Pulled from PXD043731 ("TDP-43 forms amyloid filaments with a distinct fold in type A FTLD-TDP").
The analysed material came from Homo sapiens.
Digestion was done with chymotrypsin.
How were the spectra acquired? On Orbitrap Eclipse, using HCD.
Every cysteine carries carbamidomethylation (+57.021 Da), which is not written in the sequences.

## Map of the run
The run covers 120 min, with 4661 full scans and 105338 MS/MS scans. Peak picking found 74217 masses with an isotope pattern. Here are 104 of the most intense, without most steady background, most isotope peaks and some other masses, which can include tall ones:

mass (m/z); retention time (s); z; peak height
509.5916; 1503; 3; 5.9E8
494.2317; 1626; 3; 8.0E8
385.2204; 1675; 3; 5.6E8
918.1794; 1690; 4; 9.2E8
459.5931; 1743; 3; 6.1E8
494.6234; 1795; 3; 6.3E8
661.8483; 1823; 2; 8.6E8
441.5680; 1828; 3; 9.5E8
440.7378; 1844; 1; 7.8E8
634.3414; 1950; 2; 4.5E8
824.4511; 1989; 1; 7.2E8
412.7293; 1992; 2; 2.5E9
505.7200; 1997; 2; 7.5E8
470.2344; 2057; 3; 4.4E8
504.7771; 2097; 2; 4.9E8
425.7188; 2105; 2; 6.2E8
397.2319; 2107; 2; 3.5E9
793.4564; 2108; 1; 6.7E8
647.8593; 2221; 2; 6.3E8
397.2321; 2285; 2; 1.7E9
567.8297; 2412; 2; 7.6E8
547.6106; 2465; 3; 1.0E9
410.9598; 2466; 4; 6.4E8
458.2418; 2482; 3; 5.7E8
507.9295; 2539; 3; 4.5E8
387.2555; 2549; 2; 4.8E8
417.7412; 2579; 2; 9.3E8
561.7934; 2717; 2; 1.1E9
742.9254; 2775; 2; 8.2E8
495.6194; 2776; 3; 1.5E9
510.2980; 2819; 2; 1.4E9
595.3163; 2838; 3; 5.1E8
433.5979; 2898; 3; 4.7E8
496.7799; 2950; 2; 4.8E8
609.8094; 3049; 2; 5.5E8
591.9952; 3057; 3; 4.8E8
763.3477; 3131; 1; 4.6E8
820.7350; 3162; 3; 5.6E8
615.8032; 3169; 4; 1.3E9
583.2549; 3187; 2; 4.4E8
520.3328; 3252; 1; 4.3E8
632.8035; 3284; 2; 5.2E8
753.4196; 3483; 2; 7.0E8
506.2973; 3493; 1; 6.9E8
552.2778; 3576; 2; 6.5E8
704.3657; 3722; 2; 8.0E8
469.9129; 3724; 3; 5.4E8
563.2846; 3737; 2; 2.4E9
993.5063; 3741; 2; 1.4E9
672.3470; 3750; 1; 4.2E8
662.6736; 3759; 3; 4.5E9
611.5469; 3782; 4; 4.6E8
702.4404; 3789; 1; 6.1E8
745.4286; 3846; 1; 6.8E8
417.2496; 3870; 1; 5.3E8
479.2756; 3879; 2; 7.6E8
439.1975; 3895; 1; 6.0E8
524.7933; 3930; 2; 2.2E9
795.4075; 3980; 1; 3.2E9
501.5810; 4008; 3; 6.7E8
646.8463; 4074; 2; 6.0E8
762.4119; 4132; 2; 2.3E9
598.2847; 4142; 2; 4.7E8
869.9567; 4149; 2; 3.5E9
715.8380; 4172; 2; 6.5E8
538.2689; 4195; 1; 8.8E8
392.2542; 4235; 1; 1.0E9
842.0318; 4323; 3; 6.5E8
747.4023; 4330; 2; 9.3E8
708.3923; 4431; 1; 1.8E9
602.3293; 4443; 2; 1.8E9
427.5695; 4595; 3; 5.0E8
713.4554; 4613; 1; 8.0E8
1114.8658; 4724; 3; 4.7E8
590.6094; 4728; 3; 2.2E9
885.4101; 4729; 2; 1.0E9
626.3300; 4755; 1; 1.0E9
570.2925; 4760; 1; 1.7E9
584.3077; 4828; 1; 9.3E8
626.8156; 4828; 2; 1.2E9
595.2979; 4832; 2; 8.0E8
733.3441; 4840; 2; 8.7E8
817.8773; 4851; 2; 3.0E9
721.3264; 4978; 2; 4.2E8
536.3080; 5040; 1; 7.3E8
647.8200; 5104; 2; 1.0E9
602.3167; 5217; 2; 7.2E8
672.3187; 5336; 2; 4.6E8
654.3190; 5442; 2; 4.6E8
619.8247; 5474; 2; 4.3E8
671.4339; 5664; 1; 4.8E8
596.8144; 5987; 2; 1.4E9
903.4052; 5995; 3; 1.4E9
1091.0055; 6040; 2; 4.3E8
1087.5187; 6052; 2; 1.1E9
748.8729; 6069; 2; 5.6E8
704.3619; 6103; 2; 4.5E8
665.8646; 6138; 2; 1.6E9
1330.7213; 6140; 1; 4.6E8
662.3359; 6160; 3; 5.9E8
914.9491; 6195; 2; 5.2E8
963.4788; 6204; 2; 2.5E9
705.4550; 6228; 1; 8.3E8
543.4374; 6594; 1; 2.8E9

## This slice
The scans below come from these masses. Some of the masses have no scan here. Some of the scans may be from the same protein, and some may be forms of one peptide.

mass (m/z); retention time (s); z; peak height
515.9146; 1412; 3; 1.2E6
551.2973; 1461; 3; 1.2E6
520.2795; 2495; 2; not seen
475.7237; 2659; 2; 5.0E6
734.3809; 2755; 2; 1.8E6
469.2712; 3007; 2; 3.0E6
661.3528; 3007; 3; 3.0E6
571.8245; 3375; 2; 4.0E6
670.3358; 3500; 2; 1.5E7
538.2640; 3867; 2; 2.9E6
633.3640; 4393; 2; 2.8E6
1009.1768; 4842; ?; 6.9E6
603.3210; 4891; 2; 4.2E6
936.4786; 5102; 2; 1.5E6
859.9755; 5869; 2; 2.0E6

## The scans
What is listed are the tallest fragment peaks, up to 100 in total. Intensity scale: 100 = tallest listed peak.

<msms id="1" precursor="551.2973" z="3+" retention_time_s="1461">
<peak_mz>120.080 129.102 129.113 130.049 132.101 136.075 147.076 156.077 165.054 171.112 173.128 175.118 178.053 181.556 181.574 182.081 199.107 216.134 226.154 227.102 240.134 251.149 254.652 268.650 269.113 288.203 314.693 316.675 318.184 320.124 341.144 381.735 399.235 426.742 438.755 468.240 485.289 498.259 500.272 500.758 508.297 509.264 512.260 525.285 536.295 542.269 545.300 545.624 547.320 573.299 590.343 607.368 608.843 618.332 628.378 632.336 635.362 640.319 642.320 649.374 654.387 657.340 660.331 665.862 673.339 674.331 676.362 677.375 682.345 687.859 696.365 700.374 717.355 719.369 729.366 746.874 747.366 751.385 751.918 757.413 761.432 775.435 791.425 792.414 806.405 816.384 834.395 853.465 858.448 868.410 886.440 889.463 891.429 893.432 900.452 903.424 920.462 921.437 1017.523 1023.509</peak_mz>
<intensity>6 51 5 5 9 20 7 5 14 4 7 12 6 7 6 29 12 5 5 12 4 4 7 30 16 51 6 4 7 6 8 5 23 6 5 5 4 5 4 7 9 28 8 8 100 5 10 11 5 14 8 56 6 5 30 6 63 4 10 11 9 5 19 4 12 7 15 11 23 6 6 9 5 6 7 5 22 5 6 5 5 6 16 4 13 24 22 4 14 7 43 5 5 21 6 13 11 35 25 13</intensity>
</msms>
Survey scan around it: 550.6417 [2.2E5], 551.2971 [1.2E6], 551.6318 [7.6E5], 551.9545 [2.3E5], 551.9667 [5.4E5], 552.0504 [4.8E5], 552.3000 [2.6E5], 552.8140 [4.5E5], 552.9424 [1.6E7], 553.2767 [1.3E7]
Fragment annotation: 129.113 a1+; 132.101 y1+; 268.650 b4++; 318.184 b5++; 341.144 int PEN; 399.235 b3+; 500.758 y10-NH3++; 508.297 a4+; 509.264 y10++; 536.295 b4+; 545.300 parent-H2O+++; 545.624 parent-NH3+++; 590.343 y6+; 607.368 a5+; 618.332 b5-NH3+; 635.362 b5+; 677.375 y7+; 791.425 y8+; 920.462 y9+; 1017.523 y10+
Candidate: RIEHVPENSKTGTAL (firm)

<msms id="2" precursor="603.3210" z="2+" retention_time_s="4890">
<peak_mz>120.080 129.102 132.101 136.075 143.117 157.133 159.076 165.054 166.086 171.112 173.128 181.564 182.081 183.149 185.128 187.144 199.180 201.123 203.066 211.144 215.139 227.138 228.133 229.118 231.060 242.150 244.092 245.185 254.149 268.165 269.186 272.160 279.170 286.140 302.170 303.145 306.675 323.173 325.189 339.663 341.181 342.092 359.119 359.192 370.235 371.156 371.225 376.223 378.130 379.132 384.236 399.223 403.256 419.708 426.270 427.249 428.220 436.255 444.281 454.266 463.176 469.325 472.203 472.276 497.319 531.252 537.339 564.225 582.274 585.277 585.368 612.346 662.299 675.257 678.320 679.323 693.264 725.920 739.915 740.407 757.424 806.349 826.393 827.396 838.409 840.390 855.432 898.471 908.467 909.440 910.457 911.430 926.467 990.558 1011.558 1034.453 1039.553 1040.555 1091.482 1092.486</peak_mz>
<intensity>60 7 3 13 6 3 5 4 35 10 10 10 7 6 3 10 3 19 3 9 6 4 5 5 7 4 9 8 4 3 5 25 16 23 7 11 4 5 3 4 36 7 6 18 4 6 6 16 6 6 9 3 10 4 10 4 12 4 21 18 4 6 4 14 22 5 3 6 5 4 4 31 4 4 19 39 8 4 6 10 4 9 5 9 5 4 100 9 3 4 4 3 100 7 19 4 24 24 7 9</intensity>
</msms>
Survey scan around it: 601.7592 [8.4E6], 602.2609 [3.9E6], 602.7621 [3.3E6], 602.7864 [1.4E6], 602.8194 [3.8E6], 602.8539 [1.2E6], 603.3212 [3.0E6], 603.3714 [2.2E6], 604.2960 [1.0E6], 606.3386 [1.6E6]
Fragment annotation: 120.080 imm F; 166.086 y1+; 279.170 y2+; 306.675 b5++; 359.119 int DQD; 384.236 b3+; 419.708 b7-NH3++; 428.220 b7++; 469.325 a4+; 472.203 int IDQD; 497.319 b4+; 612.346 b5+; 740.407 b6+; 838.409 b7-NH3+; 855.432 b7+; 898.471 a8+; 909.440 b8-NH3+; 926.467 b8+; 1011.558 a9+; 1039.553 b9+; 1040.555 b9+ isotope
Candidate: RLNIDQDALF with an M+1 precursor (firm)

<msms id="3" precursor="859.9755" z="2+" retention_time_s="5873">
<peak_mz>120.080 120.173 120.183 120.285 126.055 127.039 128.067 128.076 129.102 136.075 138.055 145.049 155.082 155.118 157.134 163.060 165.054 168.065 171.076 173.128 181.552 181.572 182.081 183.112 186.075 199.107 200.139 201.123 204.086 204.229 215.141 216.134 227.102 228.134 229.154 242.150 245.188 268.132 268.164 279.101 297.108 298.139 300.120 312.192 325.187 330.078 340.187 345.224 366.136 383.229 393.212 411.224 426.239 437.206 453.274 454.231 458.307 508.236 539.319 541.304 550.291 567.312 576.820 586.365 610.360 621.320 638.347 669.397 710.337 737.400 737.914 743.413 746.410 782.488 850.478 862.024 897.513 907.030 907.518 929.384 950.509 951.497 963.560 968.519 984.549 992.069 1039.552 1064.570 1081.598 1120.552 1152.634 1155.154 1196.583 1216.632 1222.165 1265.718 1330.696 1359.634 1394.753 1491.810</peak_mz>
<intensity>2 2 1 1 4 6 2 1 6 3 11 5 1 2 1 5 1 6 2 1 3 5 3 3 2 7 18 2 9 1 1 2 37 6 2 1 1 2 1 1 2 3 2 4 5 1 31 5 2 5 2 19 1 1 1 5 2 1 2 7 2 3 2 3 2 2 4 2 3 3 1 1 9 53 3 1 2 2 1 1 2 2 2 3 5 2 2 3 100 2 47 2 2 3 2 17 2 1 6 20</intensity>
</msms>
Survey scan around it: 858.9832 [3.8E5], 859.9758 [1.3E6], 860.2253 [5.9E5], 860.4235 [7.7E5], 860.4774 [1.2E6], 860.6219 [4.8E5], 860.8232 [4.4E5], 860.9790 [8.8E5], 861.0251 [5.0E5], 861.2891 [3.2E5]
Fragment annotation: 199.107 int PE-CO; 200.139 a2+; 227.102 int PE; 228.134 b2+; 242.150 int QI; 300.120 int PSD; 325.187 b3+; 340.187 int LPE; 345.224 y3+; 411.224 int PEIA; 437.206 b4-NH3+; 454.231 b4+; 458.307 y4+; 539.319 a5+; 541.304 y10++; 550.291 b5-NH3+; 567.312 b5+; 576.820 y11++; 586.365 y5+; 621.320 b6-NH3+; 638.347 b6+; 737.400 y14-H2O++; 746.410 y14++; 782.488 y7+; 897.513 y8+; 984.549 y9+; 1064.570 y10-NH3+; 1081.598 y10+; 1152.634 y11+; 1265.718 y12+; 1394.753 y13+; 1491.810 y14+
Candidate: NLPEIAPSDPVQIGRL (firm)

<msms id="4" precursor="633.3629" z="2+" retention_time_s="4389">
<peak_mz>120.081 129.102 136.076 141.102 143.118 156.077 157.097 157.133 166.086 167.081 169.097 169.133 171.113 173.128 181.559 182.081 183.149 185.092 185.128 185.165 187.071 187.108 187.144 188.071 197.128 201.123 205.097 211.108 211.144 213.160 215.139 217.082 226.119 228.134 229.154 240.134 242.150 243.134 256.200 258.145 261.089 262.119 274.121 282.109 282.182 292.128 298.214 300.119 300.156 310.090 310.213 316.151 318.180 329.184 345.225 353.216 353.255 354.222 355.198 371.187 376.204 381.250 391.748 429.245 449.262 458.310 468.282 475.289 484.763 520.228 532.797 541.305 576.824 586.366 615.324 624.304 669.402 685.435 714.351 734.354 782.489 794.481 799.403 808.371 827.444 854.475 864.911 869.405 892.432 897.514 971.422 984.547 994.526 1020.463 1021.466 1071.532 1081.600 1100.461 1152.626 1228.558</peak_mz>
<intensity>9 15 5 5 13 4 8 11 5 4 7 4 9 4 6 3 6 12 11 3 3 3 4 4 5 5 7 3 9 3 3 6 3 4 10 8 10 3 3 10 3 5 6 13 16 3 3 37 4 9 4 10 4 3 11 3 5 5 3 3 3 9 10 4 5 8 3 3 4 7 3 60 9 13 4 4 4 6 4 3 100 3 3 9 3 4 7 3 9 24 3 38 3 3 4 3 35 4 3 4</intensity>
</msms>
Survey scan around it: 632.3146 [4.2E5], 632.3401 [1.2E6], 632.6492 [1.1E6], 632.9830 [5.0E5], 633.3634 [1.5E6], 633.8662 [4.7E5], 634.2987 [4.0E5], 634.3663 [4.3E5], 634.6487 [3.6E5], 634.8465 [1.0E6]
Relative to scan 3, the neutral mass is about 453.23 Da lighter. The peaks in common include that scan's y5+, y7+, y8+, y9+, y10+, y10++, y11+ and y11++. Moved by the same mass: scan 3's b6+ to 185.128 (b2+ here).
Fragment annotation: 141.102 int AP-CO; 143.118 int IG-CO; 157.097 int PS-CO; 157.133 a2+; 167.081 int PS-H2O; 169.097 int AP; 169.133 int PV-CO; 171.113 int IG; 185.092 int PS; 185.128 b2+; 197.128 int PV; 228.134 int VQ; 242.150 int QI; 282.109 int PSD-H2O; 282.182 b3+; 300.119 int PSD; 345.225 y3+; 391.748 y7++; 449.262 y8++; 458.310 y4+; 541.305 y10++; 576.824 y11++; 586.366 y5+; 685.435 y6+; 782.489 y7+; 897.514 y8+; 984.547 y9+; 1081.600 y10+; 1152.626 y11+
Candidate: IAPSDPVQIGRL (firm)

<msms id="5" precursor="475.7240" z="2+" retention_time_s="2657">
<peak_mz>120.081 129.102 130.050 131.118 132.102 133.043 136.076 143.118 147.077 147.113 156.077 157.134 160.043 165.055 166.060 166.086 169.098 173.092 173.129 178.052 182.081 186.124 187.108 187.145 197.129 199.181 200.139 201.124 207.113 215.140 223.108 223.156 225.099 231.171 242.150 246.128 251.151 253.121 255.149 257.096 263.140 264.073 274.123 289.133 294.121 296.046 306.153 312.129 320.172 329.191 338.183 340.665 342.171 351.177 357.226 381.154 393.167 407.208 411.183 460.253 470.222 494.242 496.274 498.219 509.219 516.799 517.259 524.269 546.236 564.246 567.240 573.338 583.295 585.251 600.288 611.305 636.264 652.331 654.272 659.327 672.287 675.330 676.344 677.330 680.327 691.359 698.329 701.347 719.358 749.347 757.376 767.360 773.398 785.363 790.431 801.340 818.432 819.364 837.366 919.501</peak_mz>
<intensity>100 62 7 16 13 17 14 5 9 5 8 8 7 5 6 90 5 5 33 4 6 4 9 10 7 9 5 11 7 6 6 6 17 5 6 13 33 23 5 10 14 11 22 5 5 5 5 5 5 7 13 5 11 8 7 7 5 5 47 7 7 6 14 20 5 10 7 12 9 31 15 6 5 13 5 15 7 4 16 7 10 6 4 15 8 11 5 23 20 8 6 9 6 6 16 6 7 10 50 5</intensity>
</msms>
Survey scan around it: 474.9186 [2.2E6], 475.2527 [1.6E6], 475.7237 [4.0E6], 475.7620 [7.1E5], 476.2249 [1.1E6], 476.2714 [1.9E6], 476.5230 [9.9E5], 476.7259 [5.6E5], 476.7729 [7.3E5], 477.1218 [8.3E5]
Fragment annotation: 120.081 imm F; 133.043 imm C(cam); 166.086 y1+; 246.128 a2+; 253.121 y2+; 274.123 b2+; 306.153 b5++; 320.172 int LHS-H2O; 338.183 int LHS; 340.665 b6-H2O++; 411.183 int CLH; 496.274 a4+; 498.219 int CLHS; 524.269 b4+; 546.236 y5-H2O+; 564.246 y5+; 611.305 b5+; 659.327 y6-H2O+; 677.330 y6+; 680.327 b6-H2O+; 698.329 b6+; 757.376 a7+; 767.360 b7-H2O+; 785.363 b7+; 819.364 y7-H2O+; 837.366 y7+
Candidate: ICLHSSSF (firm)

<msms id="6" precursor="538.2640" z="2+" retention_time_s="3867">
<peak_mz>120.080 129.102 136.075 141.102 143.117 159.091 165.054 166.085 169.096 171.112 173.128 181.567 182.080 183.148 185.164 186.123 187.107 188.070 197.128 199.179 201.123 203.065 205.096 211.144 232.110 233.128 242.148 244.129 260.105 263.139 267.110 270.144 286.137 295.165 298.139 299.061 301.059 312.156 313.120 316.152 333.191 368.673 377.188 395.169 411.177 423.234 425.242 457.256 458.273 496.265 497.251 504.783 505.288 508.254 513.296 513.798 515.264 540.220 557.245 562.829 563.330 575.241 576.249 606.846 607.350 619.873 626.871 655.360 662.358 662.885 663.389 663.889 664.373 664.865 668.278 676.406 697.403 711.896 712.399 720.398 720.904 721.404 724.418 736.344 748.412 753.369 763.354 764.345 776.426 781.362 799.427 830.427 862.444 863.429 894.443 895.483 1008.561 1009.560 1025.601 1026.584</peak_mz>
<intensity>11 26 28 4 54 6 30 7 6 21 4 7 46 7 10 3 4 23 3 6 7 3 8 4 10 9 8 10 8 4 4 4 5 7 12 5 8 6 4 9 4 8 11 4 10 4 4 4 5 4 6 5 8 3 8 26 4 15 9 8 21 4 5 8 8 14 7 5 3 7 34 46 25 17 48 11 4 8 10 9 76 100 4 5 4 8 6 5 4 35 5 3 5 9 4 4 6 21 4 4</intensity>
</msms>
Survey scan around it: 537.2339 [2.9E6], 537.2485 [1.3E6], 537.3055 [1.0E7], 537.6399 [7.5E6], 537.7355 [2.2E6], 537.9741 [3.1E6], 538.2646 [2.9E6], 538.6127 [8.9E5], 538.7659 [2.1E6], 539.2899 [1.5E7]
Fragment annotation: 136.075 imm Y; 159.091 imm W; 182.080 y1+; 295.165 y2+; 411.177 b3+; 540.220 b4+; 668.278 b5+; 753.369 a6+; 763.354 b6-H2O+; 781.362 b6+; 894.443 b7+
Candidate: SWHEQILY (firm)

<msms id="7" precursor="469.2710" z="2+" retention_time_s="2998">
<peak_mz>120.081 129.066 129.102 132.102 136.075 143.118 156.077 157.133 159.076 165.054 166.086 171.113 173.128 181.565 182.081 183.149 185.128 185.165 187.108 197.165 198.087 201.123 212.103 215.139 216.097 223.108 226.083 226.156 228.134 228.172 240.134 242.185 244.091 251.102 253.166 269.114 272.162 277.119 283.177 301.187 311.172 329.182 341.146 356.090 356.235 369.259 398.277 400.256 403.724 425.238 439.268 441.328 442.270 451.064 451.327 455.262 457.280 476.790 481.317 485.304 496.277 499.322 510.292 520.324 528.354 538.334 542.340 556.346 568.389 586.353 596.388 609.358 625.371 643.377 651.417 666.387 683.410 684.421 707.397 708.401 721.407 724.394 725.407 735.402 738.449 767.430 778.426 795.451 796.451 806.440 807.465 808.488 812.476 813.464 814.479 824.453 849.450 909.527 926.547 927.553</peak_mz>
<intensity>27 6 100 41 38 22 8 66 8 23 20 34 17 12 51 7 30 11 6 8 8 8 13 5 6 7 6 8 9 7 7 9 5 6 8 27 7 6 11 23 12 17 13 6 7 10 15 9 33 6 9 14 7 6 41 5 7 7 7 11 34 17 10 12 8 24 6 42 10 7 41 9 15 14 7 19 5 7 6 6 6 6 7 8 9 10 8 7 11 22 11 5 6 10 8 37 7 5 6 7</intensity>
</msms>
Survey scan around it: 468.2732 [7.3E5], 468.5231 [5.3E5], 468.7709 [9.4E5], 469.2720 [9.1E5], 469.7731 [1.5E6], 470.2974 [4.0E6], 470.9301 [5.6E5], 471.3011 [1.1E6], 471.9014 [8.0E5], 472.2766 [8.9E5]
Fragment annotation: 136.075 imm Y; 143.118 a2+; 171.113 b2+; 182.081 y1+; 198.087 int GTG-H2O; 216.097 int GTG; 251.102 y2-H2O+; 269.114 y2+; 272.162 b3+; 301.187 a4+; 311.172 b4-H2O+; 329.182 b4+; 398.277 int GIKV; 400.256 int TGIK; 403.724 y8-H2O++; 442.270 b5+; 496.277 y4+; 609.358 y5+; 651.417 b7-H2O+; 666.387 y6+; 738.449 b8-H2O+; 767.430 y7+; 806.440 y8-H2O+; 824.453 y8+
Candidate: IGTGIKVSY (firm)

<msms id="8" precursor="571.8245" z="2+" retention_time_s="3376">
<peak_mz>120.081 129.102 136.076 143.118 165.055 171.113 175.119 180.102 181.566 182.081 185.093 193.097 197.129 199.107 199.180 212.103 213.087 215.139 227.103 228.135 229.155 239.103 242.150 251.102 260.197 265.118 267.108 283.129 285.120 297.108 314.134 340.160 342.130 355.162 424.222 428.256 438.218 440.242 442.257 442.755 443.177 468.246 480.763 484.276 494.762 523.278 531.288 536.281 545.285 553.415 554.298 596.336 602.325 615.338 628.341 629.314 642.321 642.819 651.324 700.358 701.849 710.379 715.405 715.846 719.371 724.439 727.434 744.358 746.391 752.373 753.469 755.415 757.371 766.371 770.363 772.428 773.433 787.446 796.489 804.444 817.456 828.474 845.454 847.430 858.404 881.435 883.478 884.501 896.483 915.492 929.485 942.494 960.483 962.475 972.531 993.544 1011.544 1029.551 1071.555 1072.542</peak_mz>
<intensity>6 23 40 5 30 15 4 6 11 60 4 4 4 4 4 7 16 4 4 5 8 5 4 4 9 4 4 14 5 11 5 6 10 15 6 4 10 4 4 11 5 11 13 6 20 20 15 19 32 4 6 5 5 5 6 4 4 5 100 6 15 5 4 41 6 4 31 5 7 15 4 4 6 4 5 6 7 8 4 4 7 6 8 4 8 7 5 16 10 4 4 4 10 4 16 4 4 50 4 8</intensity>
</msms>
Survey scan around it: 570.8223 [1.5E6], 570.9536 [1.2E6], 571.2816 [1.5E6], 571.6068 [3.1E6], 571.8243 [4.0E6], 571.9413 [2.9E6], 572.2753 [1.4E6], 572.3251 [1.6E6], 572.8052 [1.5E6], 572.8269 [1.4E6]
Fragment annotation: 143.118 a2+; 171.113 b2+; 228.135 b3+; 260.197 y2+; 642.321 b7+; 727.434 y6+; 770.363 b8+; 828.474 y7+; 972.531 y9+; 993.544 b10-H2O+; 1011.544 b10+; 1029.551 y10+
Candidate: IGGSTPEQIKL (good)

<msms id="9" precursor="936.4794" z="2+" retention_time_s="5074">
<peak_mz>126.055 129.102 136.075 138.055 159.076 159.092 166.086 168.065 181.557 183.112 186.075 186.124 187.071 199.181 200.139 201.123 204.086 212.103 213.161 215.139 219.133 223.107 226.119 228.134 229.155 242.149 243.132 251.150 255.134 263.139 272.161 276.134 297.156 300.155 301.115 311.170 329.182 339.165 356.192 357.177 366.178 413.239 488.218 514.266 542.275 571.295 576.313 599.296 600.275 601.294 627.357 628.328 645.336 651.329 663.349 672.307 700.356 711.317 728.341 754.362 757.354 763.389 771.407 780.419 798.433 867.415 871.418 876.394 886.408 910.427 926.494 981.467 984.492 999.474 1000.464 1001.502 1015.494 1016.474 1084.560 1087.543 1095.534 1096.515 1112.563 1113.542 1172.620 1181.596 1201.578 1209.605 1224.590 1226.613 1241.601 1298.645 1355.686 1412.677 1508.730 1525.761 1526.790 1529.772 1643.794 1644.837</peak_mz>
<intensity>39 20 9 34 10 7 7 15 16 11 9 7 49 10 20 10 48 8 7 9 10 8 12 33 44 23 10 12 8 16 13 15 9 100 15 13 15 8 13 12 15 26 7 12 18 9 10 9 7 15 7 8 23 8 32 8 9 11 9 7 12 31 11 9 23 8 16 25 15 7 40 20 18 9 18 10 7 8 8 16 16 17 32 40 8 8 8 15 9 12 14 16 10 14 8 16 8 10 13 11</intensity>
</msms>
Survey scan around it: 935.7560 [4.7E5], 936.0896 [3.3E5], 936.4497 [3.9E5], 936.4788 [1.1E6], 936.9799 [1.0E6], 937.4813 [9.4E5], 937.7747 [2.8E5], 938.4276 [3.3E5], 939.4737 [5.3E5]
Fragment annotation: 229.155 y2+; 251.150 b2+; 366.178 b3+; 576.313 b5+; 645.336 b6-H2O+; 663.349 b6+; 1015.494 y9+; 1087.543 b10+; 1095.534 y10-NH3+; 1112.563 y10+; 1209.605 y11+; 1529.772 b14+; 1643.794 b15+
Candidate: HIDPLSPPETSQNLNPL (firm)
Likely interfering peptide: DALLEGKAQWGENLQVT, 2+, precursor 936.48. Ions: 187.071 b2+; 219.133 y2+; 300.155 b3+; 413.239 b4+; 798.433 b8+; 926.494 b9+; 1298.645 b12+; 1412.677 b13+; 1525.761 b14+

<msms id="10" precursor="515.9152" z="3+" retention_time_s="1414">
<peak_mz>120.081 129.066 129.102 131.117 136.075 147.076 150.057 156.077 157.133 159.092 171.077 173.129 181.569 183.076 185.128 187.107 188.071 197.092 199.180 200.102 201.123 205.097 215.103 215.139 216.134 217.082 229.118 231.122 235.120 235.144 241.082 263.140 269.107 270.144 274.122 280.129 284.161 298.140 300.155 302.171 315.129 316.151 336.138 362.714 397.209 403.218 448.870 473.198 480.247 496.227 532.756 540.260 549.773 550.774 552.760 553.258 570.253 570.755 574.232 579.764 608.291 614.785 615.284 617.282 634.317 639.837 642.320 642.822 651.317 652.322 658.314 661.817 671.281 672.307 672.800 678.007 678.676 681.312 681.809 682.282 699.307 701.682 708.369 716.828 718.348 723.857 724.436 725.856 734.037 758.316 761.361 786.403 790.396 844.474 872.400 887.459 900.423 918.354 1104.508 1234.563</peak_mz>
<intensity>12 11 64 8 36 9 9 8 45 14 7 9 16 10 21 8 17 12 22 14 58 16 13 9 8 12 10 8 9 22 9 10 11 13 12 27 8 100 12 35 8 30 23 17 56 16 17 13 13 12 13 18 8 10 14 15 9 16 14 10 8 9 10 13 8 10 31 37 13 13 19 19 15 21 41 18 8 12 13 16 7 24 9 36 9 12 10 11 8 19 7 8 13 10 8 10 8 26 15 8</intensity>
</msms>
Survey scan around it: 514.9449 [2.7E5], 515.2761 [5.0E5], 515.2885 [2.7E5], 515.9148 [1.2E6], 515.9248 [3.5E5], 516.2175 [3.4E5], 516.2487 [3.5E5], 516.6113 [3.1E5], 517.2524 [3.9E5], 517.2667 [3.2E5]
Fragment annotation: 157.133 a2+; 159.092 imm W; 185.128 b2+; 205.097 y1+; 336.138 y2+; 473.198 y3+; 552.760 y9++; 553.258 y9++ isotope; 617.282 y10++; 658.314 y5+; 672.307 y11-H2O++; 672.800 y11-NH3++; 681.312 y11++; 681.809 y11++ isotope; 716.828 y12++; 786.403 y6+; 887.459 y7+; 1104.508 y9+
Candidate: LAQEGCTKGKHMW (firm)

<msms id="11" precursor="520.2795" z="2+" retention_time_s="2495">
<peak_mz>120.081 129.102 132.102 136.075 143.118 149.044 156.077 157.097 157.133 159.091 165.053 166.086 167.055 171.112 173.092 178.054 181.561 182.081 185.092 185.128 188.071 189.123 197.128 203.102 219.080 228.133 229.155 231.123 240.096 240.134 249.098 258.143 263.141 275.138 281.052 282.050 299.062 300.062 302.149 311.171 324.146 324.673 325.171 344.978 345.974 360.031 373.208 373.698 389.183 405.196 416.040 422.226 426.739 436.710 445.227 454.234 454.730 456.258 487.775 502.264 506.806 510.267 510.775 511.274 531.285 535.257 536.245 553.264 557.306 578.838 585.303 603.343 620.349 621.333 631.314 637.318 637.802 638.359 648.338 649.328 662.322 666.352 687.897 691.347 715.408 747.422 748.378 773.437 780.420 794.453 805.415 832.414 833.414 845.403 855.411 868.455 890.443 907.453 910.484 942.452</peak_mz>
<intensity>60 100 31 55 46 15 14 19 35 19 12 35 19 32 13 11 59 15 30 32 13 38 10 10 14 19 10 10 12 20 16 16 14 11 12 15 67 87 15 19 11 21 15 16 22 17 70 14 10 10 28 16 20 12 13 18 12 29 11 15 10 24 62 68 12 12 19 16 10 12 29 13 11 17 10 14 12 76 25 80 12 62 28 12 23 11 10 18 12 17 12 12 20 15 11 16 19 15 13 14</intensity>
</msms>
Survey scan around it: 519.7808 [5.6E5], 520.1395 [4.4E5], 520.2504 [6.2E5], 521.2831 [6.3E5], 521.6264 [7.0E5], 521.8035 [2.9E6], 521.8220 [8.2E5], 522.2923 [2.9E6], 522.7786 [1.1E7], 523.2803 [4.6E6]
Fragment annotation: 132.102 y1+; 171.112 y2-H2O+; 189.123 y2+; 249.098 b2-NH3+; 258.143 y3-H2O+; 324.673 b5-H2O++; 325.171 b5-NH3++; 373.208 y4+; 373.698 b6-NH3++; 405.196 b3-NH3+; 422.226 b3+; 445.227 b8-H2O++; 454.234 b8++; 510.775 parent-H2O++; 511.274 parent-NH3++; 535.257 b4-H2O+; 536.245 b4-NH3+; 553.264 b4+; 638.359 a5+; 648.338 b5-H2O+; 649.328 b5-NH3+; 666.352 b5+; 773.437 y7+; 832.414 b7-H2O+; 833.414 b7-NH3+; 890.443 b8-NH3+; 907.453 b8+; 910.484 y8+
Candidate: QHRMLPSGL with an M+1 precursor (firm)

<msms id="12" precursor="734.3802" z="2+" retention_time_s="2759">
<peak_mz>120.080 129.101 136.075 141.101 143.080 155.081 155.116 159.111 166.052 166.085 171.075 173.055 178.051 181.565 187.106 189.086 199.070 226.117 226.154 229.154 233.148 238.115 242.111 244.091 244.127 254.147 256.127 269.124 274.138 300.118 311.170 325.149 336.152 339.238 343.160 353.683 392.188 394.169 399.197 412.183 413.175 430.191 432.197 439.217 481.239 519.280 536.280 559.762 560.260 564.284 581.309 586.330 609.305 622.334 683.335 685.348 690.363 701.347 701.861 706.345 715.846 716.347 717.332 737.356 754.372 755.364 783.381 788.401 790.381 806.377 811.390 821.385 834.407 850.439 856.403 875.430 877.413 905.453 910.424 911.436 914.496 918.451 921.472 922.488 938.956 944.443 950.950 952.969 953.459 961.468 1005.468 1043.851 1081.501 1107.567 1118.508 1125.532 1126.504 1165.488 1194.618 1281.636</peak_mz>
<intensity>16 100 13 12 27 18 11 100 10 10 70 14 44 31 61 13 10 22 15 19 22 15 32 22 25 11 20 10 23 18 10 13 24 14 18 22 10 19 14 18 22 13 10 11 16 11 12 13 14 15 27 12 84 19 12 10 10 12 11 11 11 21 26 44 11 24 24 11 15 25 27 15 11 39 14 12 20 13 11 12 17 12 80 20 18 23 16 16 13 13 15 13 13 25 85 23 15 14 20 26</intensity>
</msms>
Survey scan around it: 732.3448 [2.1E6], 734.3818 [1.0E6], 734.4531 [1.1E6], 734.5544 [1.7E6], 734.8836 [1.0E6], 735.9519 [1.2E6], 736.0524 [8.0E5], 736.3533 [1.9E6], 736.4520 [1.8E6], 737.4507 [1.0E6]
Fragment annotation: 159.111 a2+; 187.106 b2+; 233.148 y2+; 256.127 b3-H2O+; 274.138 b3+; 343.160 b4-H2O+; 430.191 b5-H2O+; 609.305 b13-H2O++; 622.334 y6+; 737.356 y7+; 850.439 y8+; 921.472 y9+; 1107.567 y11+; 1194.618 y12+; 1281.636 y13+
Candidate: SVSSSVALDKSSSTL (firm)

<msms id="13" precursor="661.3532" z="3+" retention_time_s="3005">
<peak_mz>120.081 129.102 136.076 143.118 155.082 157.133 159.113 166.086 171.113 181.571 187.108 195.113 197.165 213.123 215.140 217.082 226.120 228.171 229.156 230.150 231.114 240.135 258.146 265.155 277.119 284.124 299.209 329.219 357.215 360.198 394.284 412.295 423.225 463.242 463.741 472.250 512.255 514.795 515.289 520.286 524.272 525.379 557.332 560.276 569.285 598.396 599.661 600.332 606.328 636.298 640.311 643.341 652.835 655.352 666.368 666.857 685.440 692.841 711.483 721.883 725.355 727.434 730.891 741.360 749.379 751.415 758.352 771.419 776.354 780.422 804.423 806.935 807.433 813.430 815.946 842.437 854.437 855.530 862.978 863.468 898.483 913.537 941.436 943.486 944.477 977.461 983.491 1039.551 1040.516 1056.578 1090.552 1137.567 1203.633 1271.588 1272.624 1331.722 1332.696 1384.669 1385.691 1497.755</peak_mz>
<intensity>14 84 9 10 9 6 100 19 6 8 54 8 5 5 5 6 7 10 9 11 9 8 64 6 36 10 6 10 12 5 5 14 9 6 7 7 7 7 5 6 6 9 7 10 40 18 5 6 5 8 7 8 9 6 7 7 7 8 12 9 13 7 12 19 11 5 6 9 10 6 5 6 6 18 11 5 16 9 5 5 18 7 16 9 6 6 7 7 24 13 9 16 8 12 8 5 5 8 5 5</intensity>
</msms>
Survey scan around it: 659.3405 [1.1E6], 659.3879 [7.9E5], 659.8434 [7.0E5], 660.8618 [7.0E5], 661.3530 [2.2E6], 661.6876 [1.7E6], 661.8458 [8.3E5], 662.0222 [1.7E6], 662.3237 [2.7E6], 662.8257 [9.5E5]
Fragment annotation: 120.081 imm F; 143.118 int VA-CO; 159.113 a2+; 166.086 y1+; 171.113 int VA; 187.108 b2+; 217.082 int SE; 228.171 int VK; 230.150 a3+; 240.135 b3-H2O+; 258.146 b3+; 277.119 y2-H2O+; 299.209 int AVK; 329.219 a4+; 357.215 b4+; 412.295 int AVKI; 423.225 y3+; 524.272 y4+; 598.396 b6+; 636.298 y11++; 655.352 parent-H2O+++; 692.841 y12++; 711.483 b7+; 725.355 y6+; 749.379 y13++; 771.419 b15-H2O++; 780.422 b15++; 804.423 y14-H2O++; 813.430 y14++; 854.437 y15-NH3++; 862.978 y15++; 898.483 y16++; 913.537 b9+; 941.436 y8+; 1271.588 y11+; 1384.669 y12+; 1497.755 y13+
Candidate: SVAVKILSDKSESNTKEF (firm)

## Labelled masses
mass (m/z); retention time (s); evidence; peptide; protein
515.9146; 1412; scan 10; LAQEGCTKGKHMW; CHORDC1
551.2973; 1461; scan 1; RIEHVPENSKTGTAL; ATG2B
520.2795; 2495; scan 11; QHRMLPSGL with an M+1 precursor; ATG2B
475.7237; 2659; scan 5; ICLHSSSF; ATG2B
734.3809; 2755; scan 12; SVSSSVALDKSSSTL; ATG2B
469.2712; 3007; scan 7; IGTGIKVSY; ATG2B
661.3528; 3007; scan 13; SVAVKILSDKSESNTKEF; ATG2B
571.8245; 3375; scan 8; IGGSTPEQIKL; ATG2B
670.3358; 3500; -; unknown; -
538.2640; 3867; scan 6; SWHEQILY; ATG2B
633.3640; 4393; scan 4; IAPSDPVQIGRL; ATG2B
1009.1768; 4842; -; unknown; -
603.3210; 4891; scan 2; RLNIDQDALF with an M+1 precursor; ATG2B
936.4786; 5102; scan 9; HIDPLSPPETSQNLNPL; ATG2B
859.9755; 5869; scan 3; NLPEIAPSDPVQIGRL; ATG2B

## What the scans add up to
- Scans 1, 2, 3, 4, 5, 6, 7, 8, 9, 11, 12 and 13: 12 peptides of Autophagy-related protein 2 homolog B (ATG2B, Q96BY7). These scans cover residues 174-188, 273-288, 520-536, 579-587, 794-804, 1108-1115, 1172-1189, 1201-1217, 1266-1280 and 1708-1717 of its 2078 residues.